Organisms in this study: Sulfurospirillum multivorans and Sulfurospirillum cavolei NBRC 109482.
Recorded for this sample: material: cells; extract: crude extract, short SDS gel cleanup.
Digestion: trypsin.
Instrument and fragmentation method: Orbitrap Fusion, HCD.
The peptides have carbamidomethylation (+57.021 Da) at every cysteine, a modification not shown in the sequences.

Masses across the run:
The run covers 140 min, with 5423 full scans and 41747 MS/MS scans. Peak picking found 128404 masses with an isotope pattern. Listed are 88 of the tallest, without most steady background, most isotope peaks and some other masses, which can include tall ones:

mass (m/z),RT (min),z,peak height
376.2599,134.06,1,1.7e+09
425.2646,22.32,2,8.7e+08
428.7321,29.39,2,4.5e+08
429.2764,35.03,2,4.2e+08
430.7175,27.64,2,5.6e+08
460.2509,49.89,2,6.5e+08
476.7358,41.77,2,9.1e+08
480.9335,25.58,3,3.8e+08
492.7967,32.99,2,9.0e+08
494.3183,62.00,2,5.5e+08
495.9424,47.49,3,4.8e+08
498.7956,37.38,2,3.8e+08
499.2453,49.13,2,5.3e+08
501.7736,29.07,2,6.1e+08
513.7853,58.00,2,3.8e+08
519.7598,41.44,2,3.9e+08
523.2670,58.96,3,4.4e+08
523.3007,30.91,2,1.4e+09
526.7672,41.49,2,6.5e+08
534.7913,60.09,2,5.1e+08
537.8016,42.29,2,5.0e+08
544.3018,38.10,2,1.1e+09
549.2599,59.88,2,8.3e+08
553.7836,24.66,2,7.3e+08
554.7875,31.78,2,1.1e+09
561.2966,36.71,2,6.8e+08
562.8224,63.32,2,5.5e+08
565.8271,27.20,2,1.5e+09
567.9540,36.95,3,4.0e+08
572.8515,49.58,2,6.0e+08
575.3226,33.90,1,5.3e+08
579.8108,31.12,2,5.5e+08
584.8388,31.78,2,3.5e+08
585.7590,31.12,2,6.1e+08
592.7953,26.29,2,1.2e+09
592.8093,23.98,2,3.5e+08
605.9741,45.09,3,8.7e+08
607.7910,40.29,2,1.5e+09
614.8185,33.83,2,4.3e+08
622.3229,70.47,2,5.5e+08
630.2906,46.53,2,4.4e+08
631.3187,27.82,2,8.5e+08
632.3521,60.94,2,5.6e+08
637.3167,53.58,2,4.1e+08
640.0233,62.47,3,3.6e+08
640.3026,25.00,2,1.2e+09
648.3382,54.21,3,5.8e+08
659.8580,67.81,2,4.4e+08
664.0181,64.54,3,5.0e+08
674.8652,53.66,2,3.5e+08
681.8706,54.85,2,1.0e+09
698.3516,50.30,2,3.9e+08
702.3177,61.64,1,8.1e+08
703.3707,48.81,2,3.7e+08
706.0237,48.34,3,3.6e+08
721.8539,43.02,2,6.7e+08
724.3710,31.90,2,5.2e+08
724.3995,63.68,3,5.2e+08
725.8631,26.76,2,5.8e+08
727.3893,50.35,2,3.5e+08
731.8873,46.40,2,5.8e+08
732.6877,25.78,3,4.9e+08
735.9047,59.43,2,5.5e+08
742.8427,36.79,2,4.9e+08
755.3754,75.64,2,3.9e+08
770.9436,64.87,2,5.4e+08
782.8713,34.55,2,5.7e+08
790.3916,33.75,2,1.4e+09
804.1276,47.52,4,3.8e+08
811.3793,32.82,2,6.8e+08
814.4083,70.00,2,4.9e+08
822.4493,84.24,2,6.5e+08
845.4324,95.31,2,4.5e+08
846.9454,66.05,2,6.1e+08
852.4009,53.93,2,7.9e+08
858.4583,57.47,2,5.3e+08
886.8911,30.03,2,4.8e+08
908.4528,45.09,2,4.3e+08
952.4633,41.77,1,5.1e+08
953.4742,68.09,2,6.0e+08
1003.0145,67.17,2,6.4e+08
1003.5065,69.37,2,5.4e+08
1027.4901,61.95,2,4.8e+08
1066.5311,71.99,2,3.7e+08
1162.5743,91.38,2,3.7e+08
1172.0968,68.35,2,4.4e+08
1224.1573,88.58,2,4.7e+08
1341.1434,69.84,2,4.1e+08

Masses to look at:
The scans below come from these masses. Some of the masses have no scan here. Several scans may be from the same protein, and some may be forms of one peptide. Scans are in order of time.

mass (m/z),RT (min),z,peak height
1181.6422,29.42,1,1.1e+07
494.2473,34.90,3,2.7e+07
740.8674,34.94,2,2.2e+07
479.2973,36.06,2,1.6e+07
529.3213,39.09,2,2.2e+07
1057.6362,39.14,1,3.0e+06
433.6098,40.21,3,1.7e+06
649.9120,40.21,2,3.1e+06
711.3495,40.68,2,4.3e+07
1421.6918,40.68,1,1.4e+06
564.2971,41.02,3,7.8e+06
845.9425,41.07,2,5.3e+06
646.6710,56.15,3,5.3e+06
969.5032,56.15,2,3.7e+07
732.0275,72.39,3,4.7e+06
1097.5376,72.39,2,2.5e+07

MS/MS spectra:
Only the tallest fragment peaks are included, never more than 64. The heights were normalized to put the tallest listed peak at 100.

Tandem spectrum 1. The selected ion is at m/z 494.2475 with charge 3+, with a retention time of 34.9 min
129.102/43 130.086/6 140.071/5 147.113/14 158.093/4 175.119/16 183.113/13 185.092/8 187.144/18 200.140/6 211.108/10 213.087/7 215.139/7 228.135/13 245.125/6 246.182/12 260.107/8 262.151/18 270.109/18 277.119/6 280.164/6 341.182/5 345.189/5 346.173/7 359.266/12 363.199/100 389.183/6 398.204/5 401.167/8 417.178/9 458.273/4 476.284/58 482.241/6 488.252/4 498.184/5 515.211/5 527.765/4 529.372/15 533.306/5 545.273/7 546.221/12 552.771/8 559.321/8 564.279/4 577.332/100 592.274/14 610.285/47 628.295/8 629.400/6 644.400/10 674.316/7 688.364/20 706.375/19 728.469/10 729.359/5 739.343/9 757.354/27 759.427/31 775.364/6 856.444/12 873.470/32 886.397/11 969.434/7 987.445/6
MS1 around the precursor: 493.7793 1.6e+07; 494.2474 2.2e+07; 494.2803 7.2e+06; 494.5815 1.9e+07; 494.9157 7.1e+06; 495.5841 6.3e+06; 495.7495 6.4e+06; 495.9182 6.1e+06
Top hit: ETKPGDFETLTSR
Reliability: 0.99
Fragment ions:
ion	m/z
y1	175.119
y2	262.151
y3	363.199
y4	476.284
y5	577.332
y6	706.375
b6	628.295
b7	775.364
y1-NH3	158.093
y2-NH3	245.125
y3-H2O	345.189
y3-NH3	346.173
y4-H2O	458.273
y5-H2O	559.321
y5-H2O++	280.164
y6-H2O	688.364
y10-H2O++	552.771
b2-H2O	213.087
b3-H2O	341.182
b7-H2O	757.354
b8-H2O	886.397
b9-H2O	987.445
int. TL-CO	187.144
int. TL	215.139
int. PGD	270.109
int. FE	277.119
int. KPGD	398.204
int. PGDF	417.178
int. PGDFE	546.221
Probable second peptide in the scan: LNDDGIIVK [z=2] - y1 147.113, b2 228.135, y2 246.182, y3 359.266, b5 515.211, y5 529.372, y6 644.400, y7 759.427, y8 873.470

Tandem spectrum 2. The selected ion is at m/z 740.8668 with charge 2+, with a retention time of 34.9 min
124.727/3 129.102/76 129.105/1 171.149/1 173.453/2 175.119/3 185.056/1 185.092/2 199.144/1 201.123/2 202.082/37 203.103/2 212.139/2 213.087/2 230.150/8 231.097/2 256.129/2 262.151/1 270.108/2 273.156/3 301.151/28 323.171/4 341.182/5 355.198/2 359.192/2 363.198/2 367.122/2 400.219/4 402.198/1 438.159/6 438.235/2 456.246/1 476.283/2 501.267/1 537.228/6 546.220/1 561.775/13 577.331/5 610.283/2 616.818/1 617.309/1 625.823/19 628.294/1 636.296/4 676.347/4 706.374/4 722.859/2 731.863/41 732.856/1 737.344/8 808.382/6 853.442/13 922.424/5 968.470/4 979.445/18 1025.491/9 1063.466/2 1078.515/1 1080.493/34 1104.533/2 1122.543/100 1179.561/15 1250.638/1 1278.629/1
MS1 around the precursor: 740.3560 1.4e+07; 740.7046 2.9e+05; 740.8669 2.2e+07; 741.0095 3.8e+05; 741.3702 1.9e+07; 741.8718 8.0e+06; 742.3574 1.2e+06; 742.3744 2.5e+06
Same neutral mass as scan 1, in a different charge state and at about the same time. The peaks in common include that scan's b6, y1, y2, y3, y4, y5 and y6.
Top hit: ETKPGDFETLTSR
Reliability: 0.99
Fragment ions:
ion	m/z
y1	175.119
y2	262.151
y3	363.198
y4	476.283
y5	577.331
y6	706.374
y7	853.442
y8	968.470
y9	1025.491
y10	1122.543
y10++	561.775
y11	1250.638
y11++	625.823
y12++	676.347
b2	231.097
b3	359.192
b4	456.246
b6	628.294
y10-H2O	1104.533
y11-H2O++	616.818
y11-NH3++	617.309
b2-H2O	213.087
b3-H2O	341.182
b4-H2O	438.235
b6-H2O	610.283
a2	203.103
p-H2O++	731.863
int. TK-H2O	212.139
int. TK	230.150
int. PGD	270.108
int. PGDFE	546.220

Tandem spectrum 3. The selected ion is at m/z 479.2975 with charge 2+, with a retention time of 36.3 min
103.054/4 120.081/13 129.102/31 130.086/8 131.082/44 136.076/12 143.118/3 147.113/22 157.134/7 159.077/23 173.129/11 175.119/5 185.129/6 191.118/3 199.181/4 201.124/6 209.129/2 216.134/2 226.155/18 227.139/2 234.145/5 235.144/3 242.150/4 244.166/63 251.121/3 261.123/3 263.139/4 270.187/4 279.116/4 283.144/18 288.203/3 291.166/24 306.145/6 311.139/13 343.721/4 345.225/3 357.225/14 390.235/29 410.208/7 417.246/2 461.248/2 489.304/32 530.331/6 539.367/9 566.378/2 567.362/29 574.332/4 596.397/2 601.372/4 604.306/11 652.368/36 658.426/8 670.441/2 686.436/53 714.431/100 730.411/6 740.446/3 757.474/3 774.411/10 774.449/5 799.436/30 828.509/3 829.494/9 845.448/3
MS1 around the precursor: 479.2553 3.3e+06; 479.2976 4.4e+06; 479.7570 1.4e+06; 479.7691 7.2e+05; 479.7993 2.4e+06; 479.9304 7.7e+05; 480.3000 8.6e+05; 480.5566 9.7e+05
Top hit: SLRPLFPK
Reliability: 0.99
Fragment ions:
ion	m/z
y1	147.113
y2	244.166
y5	601.372
y6	757.474
b2	201.124
b3	357.225
b5	567.362
b6	714.431
y1-H2O	129.102
y1-NH3	130.086
y2-H2O	226.155
y2-NH3	227.139
y6-NH3	740.446
a2	173.129
a5	539.367
a6	686.436
Imm-F	120.081
Probable second peptide in the scan: SAFYVVGSK [z=2] - b2 159.077, y2 234.145, y3 291.166, b3 306.145, y4 390.235, y5 489.304, y6 652.368, y7 799.436

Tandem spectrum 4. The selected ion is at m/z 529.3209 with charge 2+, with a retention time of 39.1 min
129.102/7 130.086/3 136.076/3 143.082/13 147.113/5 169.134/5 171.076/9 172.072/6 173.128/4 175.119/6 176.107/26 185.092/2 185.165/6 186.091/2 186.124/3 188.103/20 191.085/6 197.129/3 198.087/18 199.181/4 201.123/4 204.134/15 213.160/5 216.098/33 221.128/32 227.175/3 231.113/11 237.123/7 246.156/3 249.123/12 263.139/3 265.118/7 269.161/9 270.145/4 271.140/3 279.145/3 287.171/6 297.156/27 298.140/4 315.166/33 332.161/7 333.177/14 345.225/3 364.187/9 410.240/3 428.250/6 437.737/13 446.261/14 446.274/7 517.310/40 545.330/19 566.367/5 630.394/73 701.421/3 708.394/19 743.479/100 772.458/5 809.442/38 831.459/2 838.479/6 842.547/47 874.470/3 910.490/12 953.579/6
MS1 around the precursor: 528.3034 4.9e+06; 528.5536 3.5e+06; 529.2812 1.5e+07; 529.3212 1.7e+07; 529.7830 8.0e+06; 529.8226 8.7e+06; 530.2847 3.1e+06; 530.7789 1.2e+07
Top hit: NTVILATVAR
Reliability: 0.99
Fragment ions:
ion	m/z
y1	175.119
y2	246.156
y3	345.225
y4	446.274
y5	517.310
y6	630.394
y7	743.479
y8	842.547
b2	216.098
b3	315.166
b4	428.250
b2-H2O	198.087
b3-H2O	297.156
b3-NH3	298.140
b4-H2O	410.240
a2	188.103
a3	287.171
int. TV-CO	173.128
int. VI-CO	185.165
int. IL-CO	199.181
int. TV	201.123
int. VI	213.160
int. IL	227.175

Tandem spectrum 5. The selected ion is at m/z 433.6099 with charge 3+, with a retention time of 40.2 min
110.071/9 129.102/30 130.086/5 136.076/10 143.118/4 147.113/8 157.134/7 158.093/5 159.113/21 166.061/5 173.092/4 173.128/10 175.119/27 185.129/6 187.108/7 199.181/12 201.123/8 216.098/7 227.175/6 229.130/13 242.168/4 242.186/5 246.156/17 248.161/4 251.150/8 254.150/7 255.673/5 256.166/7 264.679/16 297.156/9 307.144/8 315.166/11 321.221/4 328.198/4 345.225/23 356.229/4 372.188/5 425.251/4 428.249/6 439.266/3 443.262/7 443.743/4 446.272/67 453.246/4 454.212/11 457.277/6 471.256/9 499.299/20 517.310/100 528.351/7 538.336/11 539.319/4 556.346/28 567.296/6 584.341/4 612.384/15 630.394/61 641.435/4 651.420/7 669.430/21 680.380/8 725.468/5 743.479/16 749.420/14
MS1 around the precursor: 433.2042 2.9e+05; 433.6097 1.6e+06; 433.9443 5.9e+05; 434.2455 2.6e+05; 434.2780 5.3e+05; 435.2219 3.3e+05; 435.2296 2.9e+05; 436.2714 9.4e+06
Compared with scan 4, this peptide measures about 241.18 Da heavier. Shared peaks include scan 4's y1, y2, y3, y4, y5, y6 and y7. Shifted by that mass: that scan's b2 to 457.277 (b4 here), b3 to 556.346 (b5 here), b4 to 669.430 (b6 here).
Top hit: IKNTVILATVAR
Reliability: 0.98
Fragment ions:
ion	m/z
y1	175.119
y2	246.156
y3	345.225
y4	446.272
y5	517.310
y6	630.394
y7	743.479
b2	242.186
b3	356.229
b4	457.277
b5	556.346
b6	669.430
y1-NH3	158.093
y2-NH3	229.130
y3-NH3	328.198
y5-H2O	499.299
y6-H2O	612.384
y7-H2O	725.468
b4-H2O	439.266
b5-H2O	538.336
b5-NH3	539.319
b6-H2O	651.420
a5	528.351
a6	641.435
int. LA-CO	157.134
int. AT	173.092
int. TV-CO	173.128
int. LA	185.129
int. IL-CO	199.181
int. TV	201.123
int. NT	216.098
int. IL	227.175
int. NTV-H2O	297.156
int. NTV	315.166
int. NTVI	428.249
int. KNTV	443.262

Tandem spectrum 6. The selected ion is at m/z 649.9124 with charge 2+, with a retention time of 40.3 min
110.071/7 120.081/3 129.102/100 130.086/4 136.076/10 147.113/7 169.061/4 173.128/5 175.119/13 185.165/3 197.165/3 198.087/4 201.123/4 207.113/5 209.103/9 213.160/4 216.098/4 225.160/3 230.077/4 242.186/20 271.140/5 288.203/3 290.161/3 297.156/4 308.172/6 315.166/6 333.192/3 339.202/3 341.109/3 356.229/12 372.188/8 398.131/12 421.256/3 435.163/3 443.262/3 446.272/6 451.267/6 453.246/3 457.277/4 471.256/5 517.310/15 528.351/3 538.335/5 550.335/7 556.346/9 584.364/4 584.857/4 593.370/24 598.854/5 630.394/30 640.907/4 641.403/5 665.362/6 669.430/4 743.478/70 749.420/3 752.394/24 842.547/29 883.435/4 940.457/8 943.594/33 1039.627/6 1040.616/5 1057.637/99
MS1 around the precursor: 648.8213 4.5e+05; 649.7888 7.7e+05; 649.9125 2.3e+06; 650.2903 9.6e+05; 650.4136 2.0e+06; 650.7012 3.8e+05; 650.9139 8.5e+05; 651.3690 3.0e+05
The same neutral mass as scan 5, in a different charge state and at about the same time. The peaks in common include scan 5's b4, b5, b6, y1, y4, y5, y6 and y7.
Top hit: IKNTVILATVAR
Reliability: 0.99
Fragment ions:
ion	m/z
y1	175.119
y4	446.272
y5	517.310
y6	630.394
y7	743.478
y8	842.547
y9	943.594
y10	1057.637
y11++	593.370
b2	242.186
b3	356.229
b4	457.277
b5	556.346
b6	669.430
y10-H2O	1039.627
y10-NH3	1040.616
y11-H2O++	584.364
y11-NH3++	584.857
b2-NH3	225.160
b3-NH3	339.202
b5-H2O	538.335
a5	528.351
p-H2O++	640.907
p-NH3++	641.403
int. TV-CO	173.128
int. VI-CO	185.165
int. NT-H2O	198.087
int. TV	201.123
int. VI	213.160
int. NT	216.098
int. NTV-H2O	297.156
int. NTV	315.166
int. KNTV	443.262

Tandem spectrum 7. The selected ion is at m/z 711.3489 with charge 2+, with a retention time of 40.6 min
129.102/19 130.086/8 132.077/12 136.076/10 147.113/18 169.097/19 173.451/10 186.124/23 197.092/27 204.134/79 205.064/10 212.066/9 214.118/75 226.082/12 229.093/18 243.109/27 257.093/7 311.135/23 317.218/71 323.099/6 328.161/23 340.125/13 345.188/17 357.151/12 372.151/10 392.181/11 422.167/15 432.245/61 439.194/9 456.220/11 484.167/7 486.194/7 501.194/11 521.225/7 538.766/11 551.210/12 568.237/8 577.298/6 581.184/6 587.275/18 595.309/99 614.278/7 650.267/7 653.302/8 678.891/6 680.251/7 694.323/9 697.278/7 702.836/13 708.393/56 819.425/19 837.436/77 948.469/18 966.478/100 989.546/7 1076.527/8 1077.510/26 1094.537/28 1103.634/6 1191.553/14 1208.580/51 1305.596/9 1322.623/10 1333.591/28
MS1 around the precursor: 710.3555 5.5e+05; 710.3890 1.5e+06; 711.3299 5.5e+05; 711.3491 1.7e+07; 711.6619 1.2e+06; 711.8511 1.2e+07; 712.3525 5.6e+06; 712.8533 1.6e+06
Top hit: VNNQEEIYDLGK
Reliability: 0.99
Fragment ions:
ion	m/z
y1	147.113
y2	204.134
y3	317.218
y4	432.245
y5	595.309
y6	708.393
y7	837.436
y8	966.478
y9	1094.537
y10	1208.580
y11	1322.623
b2	214.118
b3	328.161
b4	456.220
y1-H2O	129.102
y1-NH3	130.086
y5-H2O	577.298
y7-H2O	819.425
y8-H2O	948.469
y9-H2O	1076.527
y9-NH3	1077.510
y9-H2O++	538.766
y10-NH3	1191.553
y11-NH3	1305.596
y11-NH3++	653.302
b2-NH3	197.092
b3-NH3	311.135
b4-NH3	439.194
b5-NH3	568.237
b6-NH3	697.278
a2	186.124
p-NH3++	702.836
int. NN	229.093
int. NQ	243.109
int. NNQ	357.151
int. NQE	372.151
int. IYD	392.181
int. NNQE	486.194
int. NQEE	501.194
int. EIYD	521.225
Imm-Y	136.076

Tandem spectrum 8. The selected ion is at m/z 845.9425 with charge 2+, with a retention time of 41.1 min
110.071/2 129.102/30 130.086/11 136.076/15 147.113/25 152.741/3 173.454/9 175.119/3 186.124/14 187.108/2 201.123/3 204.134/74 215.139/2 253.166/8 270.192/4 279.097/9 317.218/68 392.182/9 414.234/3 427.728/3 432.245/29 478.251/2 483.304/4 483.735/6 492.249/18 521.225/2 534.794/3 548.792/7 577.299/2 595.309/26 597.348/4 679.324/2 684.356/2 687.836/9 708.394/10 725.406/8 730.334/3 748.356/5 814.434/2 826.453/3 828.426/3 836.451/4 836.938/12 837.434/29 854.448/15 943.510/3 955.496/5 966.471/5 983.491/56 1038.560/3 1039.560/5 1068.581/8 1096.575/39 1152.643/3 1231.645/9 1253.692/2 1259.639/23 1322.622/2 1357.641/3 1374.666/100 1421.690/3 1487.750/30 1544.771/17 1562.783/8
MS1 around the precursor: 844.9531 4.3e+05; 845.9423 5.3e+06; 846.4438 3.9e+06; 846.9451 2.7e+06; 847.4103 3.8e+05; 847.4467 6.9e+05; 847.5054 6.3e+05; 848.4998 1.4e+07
Against scan 7, the neutral mass is about 269.19 Da heavier. Shared peaks include scan 7's y2, y3, y4, y5, y6, y7, y8 and y11. Moved by the same mass: scan 7's b2 to 483.304 (b4 here), b3 to 597.348 (b5 here), b4 to 725.406 (b6 here).
Top hit: IRVNNQEEIYDLGK
Reliability: 0.99
Fragment ions:
ion	m/z
y1	147.113
y2	204.134
y3	317.218
y4	432.245
y5	595.309
y6	708.394
y7	837.434
y8	966.471
y11	1322.622
y12	1421.690
b2	270.192
b4	483.304
b5	597.348
b6	725.406
b7	854.448
b7++	427.728
b8	983.491
b8++	492.249
b9	1096.575
b9++	548.792
b10	1259.639
b11	1374.666
b11++	687.836
b12	1487.750
b13	1544.771
y1-H2O	129.102
y1-NH3	130.086
y2-H2O	186.124
y2-NH3	187.108
y4-H2O	414.234
y5-H2O	577.299
b2-NH3	253.166
b11-NH3	1357.641
b11-NH3++	679.324
a7	826.453
a8	955.496
a9	1068.581
a10	1231.645
p-H2O++	836.938
int. YD	279.097
int. IYD	392.182
int. EIYD	521.225
Imm-Y	136.076

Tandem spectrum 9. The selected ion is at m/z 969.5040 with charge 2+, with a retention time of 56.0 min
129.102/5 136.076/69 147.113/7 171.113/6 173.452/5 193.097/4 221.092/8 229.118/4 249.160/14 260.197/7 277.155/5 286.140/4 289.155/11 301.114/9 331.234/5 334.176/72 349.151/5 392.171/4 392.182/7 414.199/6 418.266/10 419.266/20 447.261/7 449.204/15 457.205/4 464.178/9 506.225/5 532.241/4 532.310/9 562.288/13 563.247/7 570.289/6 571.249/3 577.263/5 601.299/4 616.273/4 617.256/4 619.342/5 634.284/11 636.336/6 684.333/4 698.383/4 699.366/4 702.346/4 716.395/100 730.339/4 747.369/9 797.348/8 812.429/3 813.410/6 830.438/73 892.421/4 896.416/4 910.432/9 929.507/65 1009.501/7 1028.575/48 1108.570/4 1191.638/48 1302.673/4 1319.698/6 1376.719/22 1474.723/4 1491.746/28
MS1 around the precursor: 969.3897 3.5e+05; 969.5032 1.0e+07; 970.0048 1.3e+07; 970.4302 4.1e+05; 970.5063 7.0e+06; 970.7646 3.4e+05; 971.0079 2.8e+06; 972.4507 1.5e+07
Top hit: IGYIDGQYVVNPSNSALK
Reliability: 0.99
Fragment ions:
ion	m/z
y1	147.113
y2	260.197
y3	331.234
y4	418.266
y5	532.310
y6	619.342
y7	716.395
y8	830.438
y9	929.507
y10	1028.575
y11	1191.638
y12	1319.698
y13	1376.719
y14	1491.746
b2	171.113
b3	334.176
b4	447.261
b5	562.288
b7	747.369
b8	910.432
b9	1009.501
b10	1108.570
y1-H2O	129.102
y7-H2O	698.383
y7-NH3	699.366
y8-H2O	812.429
y8-NH3	813.410
y12-NH3	1302.673
y14-NH3	1474.723
b6-H2O	601.299
b7-NH3	730.339
b8-H2O	892.421
a4	419.266
int. GY-CO	193.097
int. GY	221.092
int. ID	229.118
int. YI-CO	249.160
int. YI	277.155
int. IDG	286.140
int. DGQ	301.114
int. GQY	349.151
int. YID	392.182
int. IDGQ	414.199
int. GYID	449.204
int. PSNSA	457.205
int. DGQY	464.178
int. PSNSAL	570.289
Imm-Y	136.076

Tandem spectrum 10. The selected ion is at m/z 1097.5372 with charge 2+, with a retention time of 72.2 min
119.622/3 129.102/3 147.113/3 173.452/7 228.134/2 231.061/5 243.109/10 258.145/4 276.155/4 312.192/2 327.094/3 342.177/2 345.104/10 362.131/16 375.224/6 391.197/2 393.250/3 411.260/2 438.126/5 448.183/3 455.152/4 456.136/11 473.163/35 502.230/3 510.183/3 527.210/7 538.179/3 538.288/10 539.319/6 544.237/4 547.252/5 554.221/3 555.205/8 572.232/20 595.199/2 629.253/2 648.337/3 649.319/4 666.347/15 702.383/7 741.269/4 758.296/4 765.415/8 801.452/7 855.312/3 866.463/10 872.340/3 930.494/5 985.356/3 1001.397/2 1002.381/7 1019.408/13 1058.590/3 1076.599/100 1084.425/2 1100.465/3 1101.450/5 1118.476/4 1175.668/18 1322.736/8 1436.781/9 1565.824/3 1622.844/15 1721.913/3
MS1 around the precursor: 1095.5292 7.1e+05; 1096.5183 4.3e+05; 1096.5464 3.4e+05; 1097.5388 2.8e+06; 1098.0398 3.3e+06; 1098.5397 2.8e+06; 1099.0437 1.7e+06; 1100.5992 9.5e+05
Top hit: DDNQVGENFVPLTVQYVEK
Reliability: 0.99
Fragment ions:
ion	m/z
y1	147.113
y2	276.155
y3	375.224
y4	538.288
y5	666.347
y6	765.415
y7	866.463
y9	1076.599
y10	1175.668
y11	1322.736
y12	1436.781
y13	1565.824
y14	1622.844
y15	1721.913
b2	231.061
b3	345.104
b4	473.163
b5	572.232
b6	629.253
b7	758.296
b8	872.340
b9	1019.408
b10	1118.476
y1-H2O	129.102
y2-H2O	258.145
y5-H2O	648.337
y5-NH3	649.319
y9-H2O	1058.590
b3-H2O	327.094
b4-H2O	455.152
b4-NH3	456.136
b5-H2O	554.221
b5-NH3	555.205
b7-NH3	741.269
b8-NH3	855.312
b9-H2O	1001.397
b9-NH3	1002.381
b10-H2O	1100.465
b10-NH3	1101.450
a5	544.237
int. QV	228.134
int. NQ	243.109
int. PLT	312.192
int. NQV	342.177
int. VQY	391.197
int. VPLT	411.260
int. GENF	448.183
int. PLTVQ	539.319
int. PLTVQY	702.383

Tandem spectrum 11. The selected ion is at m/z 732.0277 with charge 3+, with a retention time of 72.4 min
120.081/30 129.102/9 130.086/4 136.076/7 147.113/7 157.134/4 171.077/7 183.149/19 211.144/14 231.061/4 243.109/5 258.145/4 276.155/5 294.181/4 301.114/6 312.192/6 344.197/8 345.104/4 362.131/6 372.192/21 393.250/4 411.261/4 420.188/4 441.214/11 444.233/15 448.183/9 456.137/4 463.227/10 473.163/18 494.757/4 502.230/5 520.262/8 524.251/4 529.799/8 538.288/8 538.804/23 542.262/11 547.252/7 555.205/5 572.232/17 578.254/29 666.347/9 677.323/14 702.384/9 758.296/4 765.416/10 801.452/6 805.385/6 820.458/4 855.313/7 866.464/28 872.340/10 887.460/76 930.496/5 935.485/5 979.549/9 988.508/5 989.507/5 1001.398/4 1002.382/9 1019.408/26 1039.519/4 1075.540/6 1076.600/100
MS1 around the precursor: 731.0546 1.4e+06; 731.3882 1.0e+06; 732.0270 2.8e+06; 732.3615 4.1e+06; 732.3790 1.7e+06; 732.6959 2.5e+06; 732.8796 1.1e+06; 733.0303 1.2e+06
Same neutral mass as scan 10, in a different charge state and at about the same time. Recurring here: that scan's b9, y1, y2, y4, y5, y6, y7 and y9.
Top hit: DDNQVGENFVPLTVQYVEK
Reliability: 0.99
Fragment ions:
ion	m/z
y1	147.113
y2	276.155
y4	538.288
y5	666.347
y6	765.416
y7	866.464
y8	979.549
y9	1076.600
y9++	538.804
b2	231.061
b3	345.104
b4	473.163
b5	572.232
b7	758.296
b8	872.340
b9	1019.408
y1-H2O	129.102
y1-NH3	130.086
y2-H2O	258.145
y9-H2O++	529.799
b4-NH3	456.137
b5-NH3	555.205
b8-NH3	855.313
b9-H2O	1001.398
b9-NH3	1002.382
int. PL-CO	183.149
int. PL	211.144
int. NQ	243.109
int. PLT-H2O	294.181
int. GEN	301.114
int. PLT	312.192
int. FVP	344.197
int. VPLT	411.261
int. GENF	448.183
int. PLTVQY	702.384
Imm-F	120.081
Imm-Y	136.076

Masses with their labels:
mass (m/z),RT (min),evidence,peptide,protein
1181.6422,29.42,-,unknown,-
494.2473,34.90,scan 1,ETKPGDFETLTSR,pnp
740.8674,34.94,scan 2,ETKPGDFETLTSR,pnp
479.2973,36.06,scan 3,SLRPLFPK,pnp
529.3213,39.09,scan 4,NTVILATVAR,pnp
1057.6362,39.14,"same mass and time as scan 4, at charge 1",NTVILATVAR,pnp
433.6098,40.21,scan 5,IKNTVILATVAR,pnp
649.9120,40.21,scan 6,IKNTVILATVAR,pnp
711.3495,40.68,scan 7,VNNQEEIYDLGK,pnp
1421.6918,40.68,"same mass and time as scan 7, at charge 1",VNNQEEIYDLGK,pnp
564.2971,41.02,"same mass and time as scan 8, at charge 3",IRVNNQEEIYDLGK,pnp
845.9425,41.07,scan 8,IRVNNQEEIYDLGK,pnp
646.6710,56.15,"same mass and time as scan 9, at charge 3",IGYIDGQYVVNPSNSALK,pnp
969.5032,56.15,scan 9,IGYIDGQYVVNPSNSALK,pnp
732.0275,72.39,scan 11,DDNQVGENFVPLTVQYVEK,pnp
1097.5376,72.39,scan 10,DDNQVGENFVPLTVQYVEK,pnp

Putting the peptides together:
- Scans 1, 2, 3, 4, 5, 6, 7, 8, 9, 10 and 11: 8 peptides of Polyribonucleotide nucleotidyltransferase (pnp, A0AA86DXI2). These scans cover residues 5-18, 31-61, 76-88, 93-100 and 149-166 of its 747 residues.